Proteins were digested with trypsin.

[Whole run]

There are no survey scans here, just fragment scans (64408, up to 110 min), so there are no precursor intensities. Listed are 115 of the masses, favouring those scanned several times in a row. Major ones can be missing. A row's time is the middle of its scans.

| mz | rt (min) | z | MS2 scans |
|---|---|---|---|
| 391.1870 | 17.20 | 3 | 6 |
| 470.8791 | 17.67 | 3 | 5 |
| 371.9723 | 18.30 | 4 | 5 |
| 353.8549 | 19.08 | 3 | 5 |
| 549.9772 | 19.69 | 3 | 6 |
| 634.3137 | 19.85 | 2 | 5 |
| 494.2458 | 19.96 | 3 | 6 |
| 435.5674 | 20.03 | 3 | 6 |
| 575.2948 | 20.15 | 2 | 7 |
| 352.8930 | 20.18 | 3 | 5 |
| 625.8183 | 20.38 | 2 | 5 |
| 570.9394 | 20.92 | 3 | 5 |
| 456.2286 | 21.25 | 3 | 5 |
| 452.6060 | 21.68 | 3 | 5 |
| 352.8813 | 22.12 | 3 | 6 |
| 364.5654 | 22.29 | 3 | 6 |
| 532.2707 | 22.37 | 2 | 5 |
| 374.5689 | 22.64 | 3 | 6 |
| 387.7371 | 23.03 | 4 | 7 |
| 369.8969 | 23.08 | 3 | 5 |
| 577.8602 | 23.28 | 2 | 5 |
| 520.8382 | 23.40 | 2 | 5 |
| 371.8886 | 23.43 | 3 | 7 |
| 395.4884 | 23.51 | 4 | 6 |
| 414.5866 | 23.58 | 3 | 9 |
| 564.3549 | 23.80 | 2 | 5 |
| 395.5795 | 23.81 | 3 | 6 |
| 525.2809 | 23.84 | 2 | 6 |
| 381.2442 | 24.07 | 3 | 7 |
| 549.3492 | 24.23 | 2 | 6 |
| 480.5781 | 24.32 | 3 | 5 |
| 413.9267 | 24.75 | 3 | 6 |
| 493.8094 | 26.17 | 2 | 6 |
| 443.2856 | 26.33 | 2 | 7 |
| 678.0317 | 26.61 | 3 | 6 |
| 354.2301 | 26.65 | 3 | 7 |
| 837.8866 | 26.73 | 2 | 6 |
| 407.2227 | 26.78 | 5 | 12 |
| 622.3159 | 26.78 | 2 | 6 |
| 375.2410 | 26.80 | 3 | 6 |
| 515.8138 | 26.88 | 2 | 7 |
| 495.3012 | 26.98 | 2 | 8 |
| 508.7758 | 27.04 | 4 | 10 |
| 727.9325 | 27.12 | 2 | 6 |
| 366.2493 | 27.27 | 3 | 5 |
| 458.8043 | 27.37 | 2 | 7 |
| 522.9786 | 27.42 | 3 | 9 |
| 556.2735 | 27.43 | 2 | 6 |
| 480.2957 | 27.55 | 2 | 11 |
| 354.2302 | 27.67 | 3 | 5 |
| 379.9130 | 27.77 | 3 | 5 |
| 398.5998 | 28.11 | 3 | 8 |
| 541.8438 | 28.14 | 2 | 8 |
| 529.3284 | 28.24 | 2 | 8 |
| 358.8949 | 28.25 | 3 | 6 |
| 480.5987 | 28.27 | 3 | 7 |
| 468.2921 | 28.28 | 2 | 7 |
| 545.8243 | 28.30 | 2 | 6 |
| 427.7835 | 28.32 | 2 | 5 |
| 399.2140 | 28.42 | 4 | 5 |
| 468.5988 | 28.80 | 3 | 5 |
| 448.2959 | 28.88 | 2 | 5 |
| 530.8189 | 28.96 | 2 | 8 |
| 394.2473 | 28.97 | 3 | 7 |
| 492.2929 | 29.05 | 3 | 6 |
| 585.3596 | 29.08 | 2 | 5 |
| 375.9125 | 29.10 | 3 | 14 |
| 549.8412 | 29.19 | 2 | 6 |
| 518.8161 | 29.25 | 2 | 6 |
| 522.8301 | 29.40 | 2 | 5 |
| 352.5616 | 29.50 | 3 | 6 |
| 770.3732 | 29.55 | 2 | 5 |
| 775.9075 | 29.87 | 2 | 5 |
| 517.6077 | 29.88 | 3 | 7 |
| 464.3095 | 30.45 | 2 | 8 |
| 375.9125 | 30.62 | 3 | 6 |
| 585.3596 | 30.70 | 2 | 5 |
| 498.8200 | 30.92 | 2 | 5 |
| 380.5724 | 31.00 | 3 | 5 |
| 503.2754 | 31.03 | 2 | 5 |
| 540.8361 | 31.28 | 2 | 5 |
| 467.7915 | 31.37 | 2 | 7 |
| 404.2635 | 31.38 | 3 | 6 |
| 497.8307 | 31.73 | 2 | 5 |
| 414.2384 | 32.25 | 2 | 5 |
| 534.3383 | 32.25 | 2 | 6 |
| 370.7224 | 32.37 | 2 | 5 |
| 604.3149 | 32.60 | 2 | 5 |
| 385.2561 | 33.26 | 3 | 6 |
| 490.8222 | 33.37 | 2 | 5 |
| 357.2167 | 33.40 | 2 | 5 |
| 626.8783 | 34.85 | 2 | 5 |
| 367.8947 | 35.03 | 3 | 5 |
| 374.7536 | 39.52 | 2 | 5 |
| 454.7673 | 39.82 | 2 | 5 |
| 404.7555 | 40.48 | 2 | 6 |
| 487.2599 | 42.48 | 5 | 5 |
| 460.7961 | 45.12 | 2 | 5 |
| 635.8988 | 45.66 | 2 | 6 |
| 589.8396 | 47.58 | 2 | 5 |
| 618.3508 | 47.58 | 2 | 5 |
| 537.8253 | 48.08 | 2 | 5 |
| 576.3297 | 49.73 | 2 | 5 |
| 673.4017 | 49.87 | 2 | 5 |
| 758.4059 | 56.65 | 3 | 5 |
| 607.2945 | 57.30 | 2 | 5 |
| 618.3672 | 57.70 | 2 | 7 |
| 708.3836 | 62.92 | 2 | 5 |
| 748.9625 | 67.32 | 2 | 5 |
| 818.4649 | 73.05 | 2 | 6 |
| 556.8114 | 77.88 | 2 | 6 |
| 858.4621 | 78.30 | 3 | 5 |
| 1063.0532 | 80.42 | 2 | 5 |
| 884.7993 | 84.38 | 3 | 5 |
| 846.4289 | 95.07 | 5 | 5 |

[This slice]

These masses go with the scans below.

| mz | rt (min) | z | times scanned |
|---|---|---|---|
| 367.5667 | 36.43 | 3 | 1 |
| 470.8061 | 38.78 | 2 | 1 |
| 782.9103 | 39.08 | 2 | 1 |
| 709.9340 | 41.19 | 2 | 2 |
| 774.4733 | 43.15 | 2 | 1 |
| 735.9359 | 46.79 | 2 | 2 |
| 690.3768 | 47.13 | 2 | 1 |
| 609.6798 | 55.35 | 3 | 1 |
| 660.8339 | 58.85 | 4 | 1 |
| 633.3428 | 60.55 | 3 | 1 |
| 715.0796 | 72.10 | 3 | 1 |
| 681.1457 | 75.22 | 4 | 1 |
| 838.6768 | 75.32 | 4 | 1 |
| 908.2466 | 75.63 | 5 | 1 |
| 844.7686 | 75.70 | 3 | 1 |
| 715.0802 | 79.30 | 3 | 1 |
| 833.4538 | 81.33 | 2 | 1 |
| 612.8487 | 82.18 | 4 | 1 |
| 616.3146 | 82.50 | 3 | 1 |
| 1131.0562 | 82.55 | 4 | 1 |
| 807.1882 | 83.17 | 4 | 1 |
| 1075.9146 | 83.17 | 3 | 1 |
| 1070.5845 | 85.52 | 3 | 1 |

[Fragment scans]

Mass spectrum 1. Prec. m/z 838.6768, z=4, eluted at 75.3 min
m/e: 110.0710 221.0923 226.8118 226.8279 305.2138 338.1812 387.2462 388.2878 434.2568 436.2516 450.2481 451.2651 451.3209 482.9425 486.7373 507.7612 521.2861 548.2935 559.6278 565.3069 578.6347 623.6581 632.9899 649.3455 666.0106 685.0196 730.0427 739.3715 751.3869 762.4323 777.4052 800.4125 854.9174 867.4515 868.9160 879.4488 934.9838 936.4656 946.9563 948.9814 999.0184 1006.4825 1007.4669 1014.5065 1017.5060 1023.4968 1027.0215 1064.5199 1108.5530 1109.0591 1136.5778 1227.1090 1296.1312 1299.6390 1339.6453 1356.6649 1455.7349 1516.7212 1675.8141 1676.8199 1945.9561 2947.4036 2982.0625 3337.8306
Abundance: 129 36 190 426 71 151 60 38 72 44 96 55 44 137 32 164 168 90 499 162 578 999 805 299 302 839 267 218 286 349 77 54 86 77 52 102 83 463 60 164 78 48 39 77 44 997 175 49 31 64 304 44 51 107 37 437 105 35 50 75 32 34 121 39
Match: (+304.21)-ENTLHDK(+304.21)DDGYVGYLSGQWNIYR
ID confidence: very high
Peak labels:
ion	m/z
y8	1023.4968
b13^3+	685.0196
b11^3+	632.9899
b10^3+	578.6347
b9^3+	559.6278
y7	936.4656
y11	1356.6649
b4	762.4323
y9	1136.5778
b12^3+	666.0106
b3	649.3455
y5	751.3869
b14^3+	739.3715
b13^2+	1027.0215
b8^3+	521.2861
b11^2+	948.9814
b6^2+	507.7612
y4	565.3069
y2	338.1812
b7^3+	482.9425
Imm-H	110.0710
y10	1299.6390
y12	1455.7349
y6	879.4488
b5^2+	450.2481
b2	548.2935
b6	1014.5065
b10^2+	867.4515
y14 13C	1676.8199
b1	434.2568
intact tag	305.2138
b14^2+ 13C	1109.0591
y3	451.2651
y14	1675.8141
y18^2+	1227.1090
y11-NH3	1339.6453
GY internal	221.0923
b14^2+	1108.5530

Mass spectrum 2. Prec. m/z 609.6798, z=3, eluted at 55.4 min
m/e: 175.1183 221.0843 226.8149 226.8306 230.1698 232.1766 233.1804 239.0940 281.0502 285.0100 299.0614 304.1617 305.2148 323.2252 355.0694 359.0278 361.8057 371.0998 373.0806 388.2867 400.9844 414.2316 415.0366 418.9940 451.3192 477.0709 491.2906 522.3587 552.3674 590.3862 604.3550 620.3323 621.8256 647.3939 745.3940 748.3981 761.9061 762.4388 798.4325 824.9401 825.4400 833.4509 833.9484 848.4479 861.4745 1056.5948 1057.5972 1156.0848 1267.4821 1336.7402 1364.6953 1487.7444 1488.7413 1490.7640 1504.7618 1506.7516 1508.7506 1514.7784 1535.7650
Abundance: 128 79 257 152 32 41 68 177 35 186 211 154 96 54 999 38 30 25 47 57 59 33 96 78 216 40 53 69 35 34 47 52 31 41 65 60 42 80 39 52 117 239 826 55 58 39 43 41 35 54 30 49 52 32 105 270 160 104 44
Match: (+304.21)-WEQIK(+304.21)TEER
ID confidence: high
Peak labels:
ion	m/z
y2	304.1617
y1	175.1183
intact tag	305.2148
b7^2+	762.4388
b3	748.3981
b4	861.4745
y8	1336.7402
b1	491.2906
b2	620.3323
y7^2+	604.3550
b5^2+	647.3939

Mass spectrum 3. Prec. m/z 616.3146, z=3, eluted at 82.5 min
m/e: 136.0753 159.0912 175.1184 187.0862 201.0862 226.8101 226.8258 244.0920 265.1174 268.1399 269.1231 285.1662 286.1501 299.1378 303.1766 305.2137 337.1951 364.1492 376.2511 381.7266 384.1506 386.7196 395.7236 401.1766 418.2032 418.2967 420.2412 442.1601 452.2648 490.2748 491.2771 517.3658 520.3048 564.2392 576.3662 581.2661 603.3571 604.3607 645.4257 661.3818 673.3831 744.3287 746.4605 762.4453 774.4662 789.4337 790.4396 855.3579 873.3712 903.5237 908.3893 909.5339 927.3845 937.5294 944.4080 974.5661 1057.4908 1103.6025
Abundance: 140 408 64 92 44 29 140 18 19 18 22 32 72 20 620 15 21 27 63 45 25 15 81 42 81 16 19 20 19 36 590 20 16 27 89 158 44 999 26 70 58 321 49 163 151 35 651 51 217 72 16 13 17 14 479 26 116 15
Match: (+304.21)-ADLWLAEYYDQR
ID confidence: very high
Peak labels:
ion	m/z
b3	604.3607
b4	790.4396
y2	303.1766
b2	491.2771
y7	944.4080
Imm-W	159.0912
y5	744.3287
y6	873.3712
a4	762.4453
y4	581.2661
Imm-Y	136.0753
y8	1057.4908
a3	576.3662
y3	418.2032
y2-NH3	286.1501
b5	903.5237
y1	175.1184
b1	376.2511
y6-H2O	855.3579
AE internal	201.0862
y3-NH3	401.1766
y2-H2O	285.1662
AEY internal	364.1492
y4-NH3	564.2392
b6	974.5661
YYD internal	442.1601
DQ internal	244.0920
y7-NH3	927.3845
b7	1103.6025
intact tag	305.2137

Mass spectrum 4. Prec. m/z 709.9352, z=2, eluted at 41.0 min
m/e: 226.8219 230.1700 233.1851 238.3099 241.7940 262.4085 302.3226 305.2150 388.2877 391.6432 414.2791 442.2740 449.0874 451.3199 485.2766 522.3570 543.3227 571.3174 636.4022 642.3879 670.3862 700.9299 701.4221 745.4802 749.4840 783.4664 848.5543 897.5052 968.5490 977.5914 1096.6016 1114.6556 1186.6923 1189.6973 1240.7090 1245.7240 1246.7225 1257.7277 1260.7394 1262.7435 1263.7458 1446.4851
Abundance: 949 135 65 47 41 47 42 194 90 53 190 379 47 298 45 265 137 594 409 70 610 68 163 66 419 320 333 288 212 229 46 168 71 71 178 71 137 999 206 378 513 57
Match: (+304.21)-HEVLNAK(+304.21)
ID confidence: very high
Peak labels:
ion	m/z
b3	670.3862
b2	571.3174
y4	749.4840
y3	636.4022
b1	442.2740
y5	848.5543
b4	783.4664
y1	451.3199
b5	897.5052
y2	522.3570
y6	977.5914
b6	968.5490
intact tag	305.2150
a1	414.2791
p-NH3^2+	701.4221
a2	543.3227
a3	642.3879
p-H2O^2+	700.9299

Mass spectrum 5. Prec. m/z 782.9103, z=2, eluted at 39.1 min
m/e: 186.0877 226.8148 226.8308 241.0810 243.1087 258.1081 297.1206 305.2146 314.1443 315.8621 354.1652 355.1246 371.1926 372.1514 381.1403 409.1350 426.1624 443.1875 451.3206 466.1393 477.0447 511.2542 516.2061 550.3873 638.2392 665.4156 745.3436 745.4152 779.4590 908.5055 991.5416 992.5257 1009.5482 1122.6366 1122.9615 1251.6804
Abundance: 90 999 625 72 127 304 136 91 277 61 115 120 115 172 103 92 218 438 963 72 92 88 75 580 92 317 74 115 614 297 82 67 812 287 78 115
Match: ANQEITENDVK(+304.21)
ID confidence: very high
Peak labels:
ion	m/z
y1	451.3206
y6	1009.5482
y4	779.4590
y2	550.3873
b4	443.1875
y3	665.4156
QE internal	258.1081
y5	908.5055
y7	1122.6366
b3	314.1443
b4-NH3	426.1624
NQE internal	372.1514
b3-NH3	297.1206
NQ internal	243.1087
QEI internal	371.1926
y8	1251.6804
intact tag	305.2146
b2	186.0877
y6-H2O	991.5416
y6-NH3	992.5257

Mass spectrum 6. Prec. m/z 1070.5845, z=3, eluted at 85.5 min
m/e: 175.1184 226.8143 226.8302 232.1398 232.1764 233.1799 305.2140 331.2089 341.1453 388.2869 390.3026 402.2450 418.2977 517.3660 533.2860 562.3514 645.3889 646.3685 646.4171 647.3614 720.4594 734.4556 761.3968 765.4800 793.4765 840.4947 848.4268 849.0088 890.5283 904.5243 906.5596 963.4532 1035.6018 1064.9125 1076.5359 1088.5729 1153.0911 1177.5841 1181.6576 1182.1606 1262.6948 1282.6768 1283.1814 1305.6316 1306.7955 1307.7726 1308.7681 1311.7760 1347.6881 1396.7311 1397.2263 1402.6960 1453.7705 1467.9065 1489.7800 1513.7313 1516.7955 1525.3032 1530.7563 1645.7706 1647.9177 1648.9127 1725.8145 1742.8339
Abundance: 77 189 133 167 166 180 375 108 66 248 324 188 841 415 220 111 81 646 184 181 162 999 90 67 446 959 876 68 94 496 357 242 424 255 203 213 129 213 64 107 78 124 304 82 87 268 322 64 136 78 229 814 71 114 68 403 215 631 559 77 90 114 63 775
Match: (+304.21)-IVEFIEK(+304.21)PDQPQTLDSDIMAVGR
ID confidence: moderate
Also possible: (+304.21)-IVEFIEK(+304.21)PDQPQTLDSDLMAVGR (very low)
I/L variants: identical fragment masses.
Peak labels under the best match:
ion	m/z
b7^2+	734.4556
b9^2+	840.4947
y8	848.4268
b1	418.2977
y13	1402.6960
y16	1742.8339
y6	646.3685
y14	1530.7563
b10^2+	904.5243
b4	793.4765
b6	1035.6018
b2	517.3660
y14-NH3	1513.7313
intact tag	305.2140
b5	906.5596
a1	390.3026
b17^2+ 13C	1283.1814
p-NH3^3+	1064.9125
y9	963.4532
y22^2+ 13C	1397.2263
y5	533.2860
y11	1177.5841
y10	1076.5359
y4	402.2450
y2	232.1398
b17^2+	1282.6768
b7	1467.9065
EK(+304.21) internal	562.3514
y3	331.2089
b15^2+ 13C	1182.1606
y7	761.3968
y12	1305.6316
K(+304.21)PD internal	645.3889
y22^2+	1396.7311
y1	175.1184
y15	1645.7706
a4	765.4800
PDQ internal	341.1453
b15^2+	1181.6576
y16-NH3	1725.8145

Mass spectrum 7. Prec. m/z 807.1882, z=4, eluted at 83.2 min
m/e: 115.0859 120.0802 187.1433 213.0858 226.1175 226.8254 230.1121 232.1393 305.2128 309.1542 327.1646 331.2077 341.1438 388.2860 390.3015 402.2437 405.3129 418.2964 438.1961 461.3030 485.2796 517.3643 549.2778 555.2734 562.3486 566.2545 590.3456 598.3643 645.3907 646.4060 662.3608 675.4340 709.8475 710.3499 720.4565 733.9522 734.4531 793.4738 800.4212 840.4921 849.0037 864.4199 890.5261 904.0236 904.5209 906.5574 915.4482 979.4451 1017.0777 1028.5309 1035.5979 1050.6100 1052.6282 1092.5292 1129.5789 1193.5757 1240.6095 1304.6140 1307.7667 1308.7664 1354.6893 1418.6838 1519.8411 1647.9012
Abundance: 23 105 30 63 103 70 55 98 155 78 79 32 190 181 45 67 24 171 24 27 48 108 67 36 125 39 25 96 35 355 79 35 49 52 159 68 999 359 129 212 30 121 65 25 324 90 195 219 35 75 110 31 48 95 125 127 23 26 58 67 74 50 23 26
Match: (+304.21)-IVEFIEK(+304.21)PDQPQTLDSDIM(+15.99)AVGR
ID confidence: moderate
Also possible: (+304.21)-IVEFIEK(+304.21)PDQPQTLDSDLM(+15.99)AVGR (very low)
I/L variants: identical fragment masses.
Peak labels under the best match:
ion	m/z
b7^2+	734.4531
b4	793.4738
b3	646.4060
b10^2+	904.5209
y9	979.4451
b9^2+	840.4921
y9-CH4SO	915.4482
PDQ internal	341.1438
b1	418.2964
intact tag	305.2128
y8-CH4SO	800.4212
y11	1193.5757
EK(+304.21) internal	562.3486
y11-CH4SO	1129.5789
y8	864.4199
b6	1035.5979
b2	517.3643
Imm-F	120.0802
QP internal	226.1175
y2	232.1393
y6-CH4SO	598.3643
y10	1092.5292
b5	906.5574
y6	662.3608
PQT internal	327.1646
PQT-H2O internal	309.1542
y10-CH4SO	1028.5309
y13-CH4SO	1354.6893
y4	402.2437
y5	549.2778
PD internal	213.0858
QT internal	230.1121
y13^2+ 13C	710.3499
y13	1418.6838
y13^2+	709.8475
y5-CH4SO	485.2796
a1	390.3015
PDQPQ internal	566.2545
PQTLD internal	555.2734
b12^2+	1017.0777
IEK(+304.21) internal	675.4340
y3	331.2077
y12-NH3	1304.6140
PDQP internal	438.1961

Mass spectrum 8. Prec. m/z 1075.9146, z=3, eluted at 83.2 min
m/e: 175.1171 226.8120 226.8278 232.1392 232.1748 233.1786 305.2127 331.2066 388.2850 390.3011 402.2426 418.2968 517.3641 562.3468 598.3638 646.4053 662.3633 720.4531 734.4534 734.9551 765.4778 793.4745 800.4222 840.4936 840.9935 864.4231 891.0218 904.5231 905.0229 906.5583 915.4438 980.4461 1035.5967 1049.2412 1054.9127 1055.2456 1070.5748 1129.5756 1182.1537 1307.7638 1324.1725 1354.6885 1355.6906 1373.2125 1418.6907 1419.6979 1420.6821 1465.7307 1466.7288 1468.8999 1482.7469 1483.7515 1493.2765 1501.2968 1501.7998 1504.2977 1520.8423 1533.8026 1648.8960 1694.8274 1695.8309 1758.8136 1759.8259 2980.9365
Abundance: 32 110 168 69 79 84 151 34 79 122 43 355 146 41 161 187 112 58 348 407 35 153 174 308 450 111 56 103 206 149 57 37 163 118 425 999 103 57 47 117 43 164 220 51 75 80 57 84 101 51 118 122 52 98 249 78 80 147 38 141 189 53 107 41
Match: (+304.21)-IVEFIEK(+304.21)PDQPQTLDSDIM(+15.99)AVGR
ID confidence: moderate
Also possible: (+304.21)-IVEFIEK(+304.21)PDQPQTLDSDLM(+15.99)AVGR (very low)
I/L variants: identical fragment masses.
Peak labels under the best match:
ion	m/z
b9^2+ 13C	840.9935
b7^2+ 13C	734.9551
b1	418.2968
b7^2+	734.4534
b9^2+	840.4936
y13-CH4SO 13C	1355.6906
b10^2+ 13C	905.0229
y16-CH4SO 13C	1695.8309
b3	646.4053
y8-CH4SO	800.4222
y13-CH4SO	1354.6885
b6	1035.5967
y6-CH4SO	598.3638
b4	793.4745
intact tag	305.2127
b5	906.5583
b2	517.3641
y16-CH4SO	1694.8274
a1	390.3011
y14-CH4SO 13C	1483.7515
y14-CH4SO	1482.7469
y6	662.3633
y8	864.4231
y16 13C	1759.8259
b10^2+	904.5231
y13 13C	1419.6979
y13	1418.6907
y2	232.1392
y11-CH4SO	1129.5756
y9-CH4SO	915.4438
y16	1758.8136
y4	402.2426
a4	765.4778
y3	331.2066
y1	175.1171

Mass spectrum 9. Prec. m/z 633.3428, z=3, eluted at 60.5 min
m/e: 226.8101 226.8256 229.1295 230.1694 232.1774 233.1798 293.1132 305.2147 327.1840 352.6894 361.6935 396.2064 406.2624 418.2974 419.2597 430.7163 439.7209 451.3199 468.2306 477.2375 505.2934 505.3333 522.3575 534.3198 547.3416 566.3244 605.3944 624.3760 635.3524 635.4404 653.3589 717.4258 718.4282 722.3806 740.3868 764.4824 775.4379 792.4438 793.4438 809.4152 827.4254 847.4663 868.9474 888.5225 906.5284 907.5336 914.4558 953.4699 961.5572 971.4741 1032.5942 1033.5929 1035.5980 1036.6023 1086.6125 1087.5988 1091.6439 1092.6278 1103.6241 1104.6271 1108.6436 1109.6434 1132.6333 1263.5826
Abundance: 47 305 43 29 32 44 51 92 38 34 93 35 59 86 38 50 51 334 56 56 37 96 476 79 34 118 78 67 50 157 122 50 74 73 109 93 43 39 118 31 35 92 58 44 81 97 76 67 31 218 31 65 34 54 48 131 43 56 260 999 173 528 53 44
Match: (+304.21)-GGFSSSSGYELAK(+304.21)
ID confidence: very high
Peak labels:
ion	m/z
y2	522.3575
y1	451.3199
b8	971.4741
y3	635.4404
b4	653.3589
b3	566.3244
b5	740.3868
y2-NH3	505.3333
y4	764.4824
intact tag	305.2147
b7	914.4558
b5-H2O	722.3806
b8-H2O	953.4699
YELA internal	477.2375
b4-H2O	635.3524
b10	1263.5826
b2	419.2597
b6	827.4254
b6-H2O	809.4152

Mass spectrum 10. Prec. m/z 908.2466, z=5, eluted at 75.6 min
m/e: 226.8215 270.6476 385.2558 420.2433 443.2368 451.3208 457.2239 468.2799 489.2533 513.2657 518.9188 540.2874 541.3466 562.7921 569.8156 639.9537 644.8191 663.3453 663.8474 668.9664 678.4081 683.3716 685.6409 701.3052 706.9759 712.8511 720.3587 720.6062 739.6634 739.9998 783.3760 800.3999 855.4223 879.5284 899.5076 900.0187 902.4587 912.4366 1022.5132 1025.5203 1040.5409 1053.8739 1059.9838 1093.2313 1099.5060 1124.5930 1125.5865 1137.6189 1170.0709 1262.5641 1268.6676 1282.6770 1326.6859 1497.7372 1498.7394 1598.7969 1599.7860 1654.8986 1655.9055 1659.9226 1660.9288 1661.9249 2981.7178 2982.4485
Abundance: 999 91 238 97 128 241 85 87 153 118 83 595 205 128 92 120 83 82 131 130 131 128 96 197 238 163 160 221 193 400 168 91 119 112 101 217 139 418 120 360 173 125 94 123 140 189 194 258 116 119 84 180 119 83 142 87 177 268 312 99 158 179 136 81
Match: (+304.21)-TREGNDFYHEM(+15.99)TDSNVIDK(+304.21)VSLVYGQMNEPPGNR
ID confidence: high
Peak labels:
ion	m/z
y5	540.2874
b16^3+ 13C	739.9998
b16^3+	739.6634
y7	783.3760
b9^2+	712.8511
b6^2+	489.2533
y10	1099.5060
y4	443.2368
b7^2+	562.7921
y11	1262.5641
y5^2+	270.6476

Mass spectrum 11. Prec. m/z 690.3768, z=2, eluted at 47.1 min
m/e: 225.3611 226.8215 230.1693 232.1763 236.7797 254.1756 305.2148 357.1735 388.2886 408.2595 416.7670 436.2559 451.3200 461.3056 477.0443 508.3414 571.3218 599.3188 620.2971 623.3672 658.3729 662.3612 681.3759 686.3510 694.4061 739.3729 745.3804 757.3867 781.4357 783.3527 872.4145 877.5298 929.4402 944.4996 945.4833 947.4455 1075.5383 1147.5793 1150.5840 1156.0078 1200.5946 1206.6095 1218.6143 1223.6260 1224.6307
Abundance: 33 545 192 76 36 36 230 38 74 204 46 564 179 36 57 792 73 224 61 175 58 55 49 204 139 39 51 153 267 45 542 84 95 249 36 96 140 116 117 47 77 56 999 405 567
Match: (+304.21)-MYSADGK(+304.21)
ID confidence: very high
Peak labels:
ion	m/z
y2	508.3414
b1	436.2559
b5	872.4145
y5	781.4357
y6	944.4996
intact tag	305.2148
b2	599.3188
b3	686.3510
a1	408.2595
y1	451.3200
y3	623.3672
b4	757.3867
y4	694.4061
b6	929.4402
a2	571.3218
p-H2O^2+	681.3759
b4-H2O	739.3729

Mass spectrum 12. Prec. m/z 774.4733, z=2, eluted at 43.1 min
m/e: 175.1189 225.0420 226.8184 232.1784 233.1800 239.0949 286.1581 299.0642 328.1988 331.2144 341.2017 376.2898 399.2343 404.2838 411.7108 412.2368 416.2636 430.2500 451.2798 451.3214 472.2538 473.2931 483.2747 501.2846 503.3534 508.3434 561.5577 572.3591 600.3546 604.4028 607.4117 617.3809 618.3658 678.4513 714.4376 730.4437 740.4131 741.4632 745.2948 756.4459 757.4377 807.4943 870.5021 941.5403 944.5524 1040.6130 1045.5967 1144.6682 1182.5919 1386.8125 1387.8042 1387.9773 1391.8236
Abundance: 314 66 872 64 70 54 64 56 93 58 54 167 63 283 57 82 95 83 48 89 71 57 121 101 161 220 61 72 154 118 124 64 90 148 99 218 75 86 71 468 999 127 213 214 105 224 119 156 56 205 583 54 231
Match: (+304.21)-VVTHEAVGK(+304.21)
ID confidence: very high
Peak labels:
ion	m/z
b1	404.2838
b7	1040.6130
y2	508.3434
b6	941.5403
b5	870.5021
a1	376.2898
b2	503.3534
y8	1144.6682
y4	678.4513
y5	807.4943
y3	607.4117
y7	1045.5967
b3	604.4028
y6	944.5524
y1	451.3214
b4	741.4632
y4-NH3^2+	331.2144

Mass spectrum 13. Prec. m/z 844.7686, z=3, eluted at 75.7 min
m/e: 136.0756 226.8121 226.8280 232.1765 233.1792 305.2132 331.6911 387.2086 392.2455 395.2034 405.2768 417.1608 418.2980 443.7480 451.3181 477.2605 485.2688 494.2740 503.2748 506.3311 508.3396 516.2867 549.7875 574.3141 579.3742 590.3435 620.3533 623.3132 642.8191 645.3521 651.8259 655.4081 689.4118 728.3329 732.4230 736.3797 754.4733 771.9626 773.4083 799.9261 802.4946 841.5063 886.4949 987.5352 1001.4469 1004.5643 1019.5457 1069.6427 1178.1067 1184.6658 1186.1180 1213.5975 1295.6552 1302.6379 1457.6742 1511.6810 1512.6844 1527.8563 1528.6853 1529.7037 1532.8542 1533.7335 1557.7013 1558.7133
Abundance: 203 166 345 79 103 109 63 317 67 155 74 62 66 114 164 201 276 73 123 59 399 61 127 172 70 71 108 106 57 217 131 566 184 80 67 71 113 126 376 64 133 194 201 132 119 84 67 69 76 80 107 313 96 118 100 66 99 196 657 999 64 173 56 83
Match: no reliable match

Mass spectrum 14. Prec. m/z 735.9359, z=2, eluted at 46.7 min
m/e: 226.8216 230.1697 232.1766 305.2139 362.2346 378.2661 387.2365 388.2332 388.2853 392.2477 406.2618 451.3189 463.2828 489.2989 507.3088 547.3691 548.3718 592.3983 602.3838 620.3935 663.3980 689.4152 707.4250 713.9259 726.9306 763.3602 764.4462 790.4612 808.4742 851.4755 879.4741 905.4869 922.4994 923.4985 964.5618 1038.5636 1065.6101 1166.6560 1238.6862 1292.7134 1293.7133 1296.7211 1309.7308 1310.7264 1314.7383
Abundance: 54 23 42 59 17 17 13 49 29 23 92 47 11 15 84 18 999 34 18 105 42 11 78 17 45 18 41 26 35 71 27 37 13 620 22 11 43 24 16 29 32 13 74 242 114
Match: (+304.21)-TTLSTDPK(+304.21)
ID confidence: very high
Peak labels:
ion	m/z
y2	548.3718
b6	923.4985
b3	620.3935
b1	406.2618
b2	507.3088
b4	707.4250
y5	851.4755
intact tag	305.2139
y1	451.3189
p-H2O^2+	726.9306
y7	1065.6101
y3	663.3980
y4	764.4462
b6-H2O	905.4869
b5	808.4742
a3	592.3983
b5-H2O	790.4612
y6	964.5618
b3-H2O	602.3838
a1	378.2661
b2-H2O	489.2989
b4-H2O	689.4152

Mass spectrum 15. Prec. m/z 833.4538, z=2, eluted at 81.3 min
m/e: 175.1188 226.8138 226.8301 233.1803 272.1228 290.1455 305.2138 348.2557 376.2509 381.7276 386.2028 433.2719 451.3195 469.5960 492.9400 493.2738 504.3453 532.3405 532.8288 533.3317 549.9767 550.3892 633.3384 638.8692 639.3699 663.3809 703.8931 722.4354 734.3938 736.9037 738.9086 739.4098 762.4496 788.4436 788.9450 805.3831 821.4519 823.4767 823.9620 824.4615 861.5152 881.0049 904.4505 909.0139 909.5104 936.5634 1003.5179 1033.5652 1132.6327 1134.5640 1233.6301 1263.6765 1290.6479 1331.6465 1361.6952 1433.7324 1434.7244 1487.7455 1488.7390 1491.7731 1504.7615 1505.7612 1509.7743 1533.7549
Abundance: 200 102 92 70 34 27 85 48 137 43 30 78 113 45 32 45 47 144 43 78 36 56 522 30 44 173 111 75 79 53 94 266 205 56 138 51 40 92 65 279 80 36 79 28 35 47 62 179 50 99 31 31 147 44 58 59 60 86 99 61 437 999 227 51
Match: (+304.21)-AGVMVVGDVMLDR
ID confidence: very high
Peak labels:
ion	m/z
y5	633.3384
b5	762.4496
y1	175.1188
b8	1033.5652
b4	663.3809
y12	1290.6479
b3	532.3405
b1	376.2509
y10	1134.5640
intact tag	305.2138
b6	861.5152
y8	904.4505
b2	433.2719
y9	1003.5179
b12	1491.7731
y7	805.3831
b9	1132.6327
a1	348.2557
a3	504.3453
VGD internal	272.1228
b10	1263.6765
y11	1233.6301
y3-NH3	386.2028
y2	290.1455

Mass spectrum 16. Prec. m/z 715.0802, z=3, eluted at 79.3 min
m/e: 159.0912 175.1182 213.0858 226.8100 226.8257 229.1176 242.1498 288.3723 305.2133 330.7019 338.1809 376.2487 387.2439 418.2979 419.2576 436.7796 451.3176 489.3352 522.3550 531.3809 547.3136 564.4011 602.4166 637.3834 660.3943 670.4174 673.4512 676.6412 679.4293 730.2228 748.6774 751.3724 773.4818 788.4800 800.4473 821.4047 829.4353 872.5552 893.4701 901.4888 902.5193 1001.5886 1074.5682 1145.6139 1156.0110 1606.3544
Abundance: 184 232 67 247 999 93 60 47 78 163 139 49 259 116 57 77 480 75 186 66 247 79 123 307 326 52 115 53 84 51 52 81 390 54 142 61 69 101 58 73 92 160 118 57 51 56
Match: (+304.21)-NQILVELQTYN(+0.98)AK(+304.21)
ID confidence: very high
Peak labels:
ion	m/z
y1	451.3176
b4	773.4818
b3	660.3943
y3	637.3834
b2	547.3136
y2	522.3550
b6	1001.5886
y4	800.4473
b5	872.5552
intact tag	305.2133
y5	901.4888
b1	419.2576

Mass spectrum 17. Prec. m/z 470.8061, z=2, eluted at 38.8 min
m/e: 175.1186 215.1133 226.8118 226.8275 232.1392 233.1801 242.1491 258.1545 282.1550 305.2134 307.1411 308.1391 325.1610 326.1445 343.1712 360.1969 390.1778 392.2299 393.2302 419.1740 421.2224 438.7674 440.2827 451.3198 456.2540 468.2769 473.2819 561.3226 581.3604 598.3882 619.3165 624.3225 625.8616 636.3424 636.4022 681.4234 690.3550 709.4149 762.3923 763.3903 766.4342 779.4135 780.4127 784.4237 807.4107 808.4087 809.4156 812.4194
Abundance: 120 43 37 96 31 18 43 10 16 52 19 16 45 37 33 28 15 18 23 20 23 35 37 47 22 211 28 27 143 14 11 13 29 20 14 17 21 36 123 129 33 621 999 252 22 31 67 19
Match: unknown

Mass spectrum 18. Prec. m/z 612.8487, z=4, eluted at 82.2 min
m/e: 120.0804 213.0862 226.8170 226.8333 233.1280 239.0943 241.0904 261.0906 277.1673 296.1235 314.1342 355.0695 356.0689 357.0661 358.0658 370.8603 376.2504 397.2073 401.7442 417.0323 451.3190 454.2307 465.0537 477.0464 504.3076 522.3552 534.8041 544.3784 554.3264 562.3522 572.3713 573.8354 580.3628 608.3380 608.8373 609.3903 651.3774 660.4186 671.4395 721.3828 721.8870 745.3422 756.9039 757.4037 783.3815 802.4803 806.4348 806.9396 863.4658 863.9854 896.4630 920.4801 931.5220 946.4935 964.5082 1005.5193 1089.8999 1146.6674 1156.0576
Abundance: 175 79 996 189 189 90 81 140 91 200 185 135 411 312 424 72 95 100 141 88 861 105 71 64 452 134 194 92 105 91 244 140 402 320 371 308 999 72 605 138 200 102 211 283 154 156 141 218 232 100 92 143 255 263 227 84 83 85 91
Match: (+304.21)-GPLVMEVNASPGLEGIEK(+304.21)
ID confidence: high
Peak labels:
ion	m/z
y1	451.3190
b4	671.4395
y2	580.3628
y9-NH3^2+	608.8373
p-H2O^4+	608.3380
b6	931.5220
b3	572.3713
b5	802.4803
y8^2+	573.8354
PGLEG internal	454.2307
PGLE internal	397.2073
a3	544.3784
y2-H2O	562.3522
y8	1146.6674

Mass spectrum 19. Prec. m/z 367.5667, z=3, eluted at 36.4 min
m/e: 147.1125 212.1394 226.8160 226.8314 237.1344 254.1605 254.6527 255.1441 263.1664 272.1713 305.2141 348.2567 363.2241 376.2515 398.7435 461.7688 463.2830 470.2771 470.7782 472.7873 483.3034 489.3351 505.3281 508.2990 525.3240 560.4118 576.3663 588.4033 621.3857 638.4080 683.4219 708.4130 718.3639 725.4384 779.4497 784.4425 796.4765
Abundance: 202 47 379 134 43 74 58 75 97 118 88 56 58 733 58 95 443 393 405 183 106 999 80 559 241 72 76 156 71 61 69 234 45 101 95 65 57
Match: (+304.21)-ASLPRPR
ID confidence: very high
Peak labels:
ion	m/z
b1	376.2515
y4-NH3	508.2990
b2	463.2830
y4	525.3240
y6-NH3	708.4130
y2	272.1713
y6	725.4384
y4^2+	263.1664
intact tag	305.2141
b3	576.3663
y2-NH3	255.1441
y2-H2O	254.1605
y5-NH3	621.3857
y5	638.4080
y4-NH3^2+	254.6527
y6^2+	363.2241
a1	348.2567

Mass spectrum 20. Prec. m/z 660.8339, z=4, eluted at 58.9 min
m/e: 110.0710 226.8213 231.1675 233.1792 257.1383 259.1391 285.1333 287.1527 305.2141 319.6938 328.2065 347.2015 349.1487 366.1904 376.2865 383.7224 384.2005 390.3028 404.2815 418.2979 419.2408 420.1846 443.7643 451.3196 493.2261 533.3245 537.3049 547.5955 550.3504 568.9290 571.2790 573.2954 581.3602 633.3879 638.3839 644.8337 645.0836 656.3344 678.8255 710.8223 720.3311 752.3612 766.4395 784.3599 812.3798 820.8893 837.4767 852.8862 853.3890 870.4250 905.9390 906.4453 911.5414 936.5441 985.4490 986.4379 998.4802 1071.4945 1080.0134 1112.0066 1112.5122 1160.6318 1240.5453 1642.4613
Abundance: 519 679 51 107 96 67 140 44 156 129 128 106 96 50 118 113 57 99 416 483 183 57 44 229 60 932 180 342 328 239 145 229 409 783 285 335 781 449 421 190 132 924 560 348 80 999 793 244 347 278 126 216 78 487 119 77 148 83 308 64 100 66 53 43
Match: (+304.21)-IYGQAVHFVNTRDDM(+15.99)PEATR
ID confidence: very high
Peak labels:
ion	m/z
y14-CH4SO^2+	820.8893
y13-CH4SO^2+	752.3612
b5	837.4767
p-CH4SO^4+ 13C	645.0836
b4	766.4395
Imm-H	110.0710
b6	936.5441
b1	418.2979
p-H2O^4+	656.3344
y12-CH4SO^2+	678.8255
b2	581.3602
y13^2+	784.3599
y14^2+ 13C	853.3890
p-CH4SO^4+	644.8337
y19-CH4SO^2+	1080.0134
b3	638.3839
y14^2+	852.8862
y14^3+	568.9290
y5	573.2954
y12^2+	710.8223
b7^2+	537.3049
intact tag	305.2141
y6	720.3311
y3	347.2015
y19^2+ 13C	1112.5122
a1	390.3028
YGQ internal	349.1487
y2-NH3	259.1391
y19^2+	1112.0066
VHF internal	384.2005
YGQA internal	420.1846
y5^2+	287.1527

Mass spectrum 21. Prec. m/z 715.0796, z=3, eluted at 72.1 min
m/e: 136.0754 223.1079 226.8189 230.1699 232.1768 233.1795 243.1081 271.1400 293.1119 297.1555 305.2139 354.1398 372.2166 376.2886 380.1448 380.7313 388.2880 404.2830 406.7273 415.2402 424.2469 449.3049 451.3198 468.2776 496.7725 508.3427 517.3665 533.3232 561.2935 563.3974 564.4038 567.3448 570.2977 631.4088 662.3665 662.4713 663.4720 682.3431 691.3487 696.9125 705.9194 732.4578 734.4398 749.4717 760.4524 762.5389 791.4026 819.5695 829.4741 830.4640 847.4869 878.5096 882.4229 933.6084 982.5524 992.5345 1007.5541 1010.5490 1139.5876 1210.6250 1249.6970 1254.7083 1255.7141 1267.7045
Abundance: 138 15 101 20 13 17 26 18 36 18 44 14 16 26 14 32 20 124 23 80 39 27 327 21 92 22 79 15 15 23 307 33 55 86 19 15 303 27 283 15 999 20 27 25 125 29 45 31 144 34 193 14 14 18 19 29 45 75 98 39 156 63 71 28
Match: (+304.21)-VLNESYEANGVVLK(+304.21)
ID confidence: very high
Peak labels:
ion	m/z
y1	451.3198
y2	564.4038
y3	663.4720
b5	847.4869
b5-H2O	829.4741
Imm-Y	136.0754
b4	760.4524
b1	404.2830
b7	1139.5876
b3	631.4088
b2	517.3665
b6	1010.5490
intact tag	305.2139
b8	1210.6250
YE internal	293.1119
b5-NH3	830.4640
y8^2+	567.3448
y5	819.5695
b6-H2O	992.5345
y4	762.5389
a1	376.2886
ANG internal	243.1081
a4	732.4578
a6	982.5524
y6	933.6084
NGV internal	271.1400
ESY internal	380.1448

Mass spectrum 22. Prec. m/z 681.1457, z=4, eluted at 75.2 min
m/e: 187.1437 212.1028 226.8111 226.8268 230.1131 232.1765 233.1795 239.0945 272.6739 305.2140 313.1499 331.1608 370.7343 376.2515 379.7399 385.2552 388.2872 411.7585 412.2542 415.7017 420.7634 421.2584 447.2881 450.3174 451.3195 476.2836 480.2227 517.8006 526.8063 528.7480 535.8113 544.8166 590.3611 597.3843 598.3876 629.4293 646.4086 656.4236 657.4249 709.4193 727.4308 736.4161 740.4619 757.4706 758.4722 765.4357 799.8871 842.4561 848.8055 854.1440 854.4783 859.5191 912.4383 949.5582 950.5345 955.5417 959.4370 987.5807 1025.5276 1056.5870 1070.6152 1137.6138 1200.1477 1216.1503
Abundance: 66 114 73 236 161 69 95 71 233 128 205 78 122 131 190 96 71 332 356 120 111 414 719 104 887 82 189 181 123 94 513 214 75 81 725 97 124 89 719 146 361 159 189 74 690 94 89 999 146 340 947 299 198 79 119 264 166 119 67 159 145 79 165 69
Match: (+304.21)-EIK(+304.21)EAYEVLTDSQK(+304.21)R
ID confidence: low
Peak labels:
ion	m/z
y4^2+	411.7585
b7^2+	736.4161
intact tag	305.2140
b11^2+	950.5345
b5^2+	590.3611
Looks chimeric with: (+304.21)-AAPLTTQTIDEFK(+304.21)/3 at m/z 681.73, with b2 447.2881, y1 451.3195, y2 598.3876, b4 657.4249, y3 727.4308, b5 758.4722, y4 842.4561, b6 859.5191, y5 955.5417, b7 987.5807, y6 1056.5870

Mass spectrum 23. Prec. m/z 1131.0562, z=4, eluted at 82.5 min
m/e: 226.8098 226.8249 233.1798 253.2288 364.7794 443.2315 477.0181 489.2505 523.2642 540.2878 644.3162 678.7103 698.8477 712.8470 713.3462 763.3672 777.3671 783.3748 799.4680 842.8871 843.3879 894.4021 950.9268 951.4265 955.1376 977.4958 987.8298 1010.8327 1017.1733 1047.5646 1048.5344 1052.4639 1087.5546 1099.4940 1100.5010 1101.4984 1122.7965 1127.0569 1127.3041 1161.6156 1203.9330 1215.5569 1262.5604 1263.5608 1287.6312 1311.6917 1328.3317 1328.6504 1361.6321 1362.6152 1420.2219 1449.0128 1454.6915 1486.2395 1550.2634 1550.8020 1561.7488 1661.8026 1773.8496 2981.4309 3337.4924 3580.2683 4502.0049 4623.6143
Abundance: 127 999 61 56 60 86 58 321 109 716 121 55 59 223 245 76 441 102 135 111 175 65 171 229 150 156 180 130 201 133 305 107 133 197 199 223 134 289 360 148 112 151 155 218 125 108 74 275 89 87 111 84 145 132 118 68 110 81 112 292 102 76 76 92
Compared with scan 10, this peptide measures about 16.00 Da lighter. Recurring here: that scan's b6^2+, b9^2+, y4, y5, y7, y10 and y11.
Match: (+304.21)-TREGNDFYHEMTDSNVIDK(+304.21)VSLVYGQMNEPPGNR
ID confidence: high
Peak labels:
ion	m/z
y5	540.2878
b10^2+	777.3671
b6^2+	489.2505
b9^2+ 13C	713.3462
b13^2+ 13C	951.4265
b9^2+	712.8470
y10 13C2	1101.4984
y11 13C	1263.5608
y10 13C	1100.5010
y10	1099.4940
b11^2+ 13C	843.3879
b13^2+	950.9268
b6	977.4958
y11	1262.5604
b8	1287.6312
b8^2+	644.3162
b11^2+	842.8871
y14	1561.7488
y5-NH3	523.2642
y7	783.3748
y12	1361.6321
y4	443.2315

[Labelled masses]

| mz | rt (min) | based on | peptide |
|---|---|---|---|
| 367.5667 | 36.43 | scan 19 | (+304.21)-ASLPRPR |
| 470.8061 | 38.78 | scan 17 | unassigned |
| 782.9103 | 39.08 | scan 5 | ANQEITENDVK(+304.21) |
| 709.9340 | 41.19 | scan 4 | (+304.21)-HEVLNAK(+304.21) |
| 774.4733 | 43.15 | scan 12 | (+304.21)-VVTHEAVGK(+304.21) |
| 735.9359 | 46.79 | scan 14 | (+304.21)-TTLSTDPK(+304.21) |
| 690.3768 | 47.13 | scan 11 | (+304.21)-MYSADGK(+304.21) |
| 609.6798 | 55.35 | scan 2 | (+304.21)-WEQIK(+304.21)TEER |
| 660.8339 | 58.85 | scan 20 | (+304.21)-IYGQAVHFVNTRDDM(+15.99)PEATR |
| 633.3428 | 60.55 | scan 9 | (+304.21)-GGFSSSSGYELAK(+304.21) |
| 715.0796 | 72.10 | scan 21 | (+304.21)-VLNESYEANGVVLK(+304.21) |
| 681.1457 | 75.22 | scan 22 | (+304.21)-EIK(+304.21)EAYEVLTDSQK(+304.21)R (uncertain) |
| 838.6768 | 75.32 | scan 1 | (+304.21)-ENTLHDK(+304.21)DDGYVGYLSGQWNIYR |
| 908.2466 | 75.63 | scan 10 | (+304.21)-TREGNDFYHEM(+15.99)TDSNVIDK(+304.21)VSLVYGQMNEPPGNR |
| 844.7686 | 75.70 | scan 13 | unassigned |
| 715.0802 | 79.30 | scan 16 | (+304.21)-NQILVELQTYN(+0.98)AK(+304.21) |
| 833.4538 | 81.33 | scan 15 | (+304.21)-AGVMVVGDVMLDR |
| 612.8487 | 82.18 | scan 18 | (+304.21)-GPLVMEVNASPGLEGIEK(+304.21) |
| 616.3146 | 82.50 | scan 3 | (+304.21)-ADLWLAEYYDQR |
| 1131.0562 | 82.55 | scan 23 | (+304.21)-TREGNDFYHEMTDSNVIDK(+304.21)VSLVYGQMNEPPGNR |
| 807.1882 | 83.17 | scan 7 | (+304.21)-IVEFIEK(+304.21)PDQPQTLDSDIM(+15.99)AVGR (I or L uncertain) |
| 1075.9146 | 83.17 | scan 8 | (+304.21)-IVEFIEK(+304.21)PDQPQTLDSDIM(+15.99)AVGR (I or L uncertain) |
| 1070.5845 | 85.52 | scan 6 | (+304.21)-IVEFIEK(+304.21)PDQPQTLDSDIMAVGR (I or L uncertain) |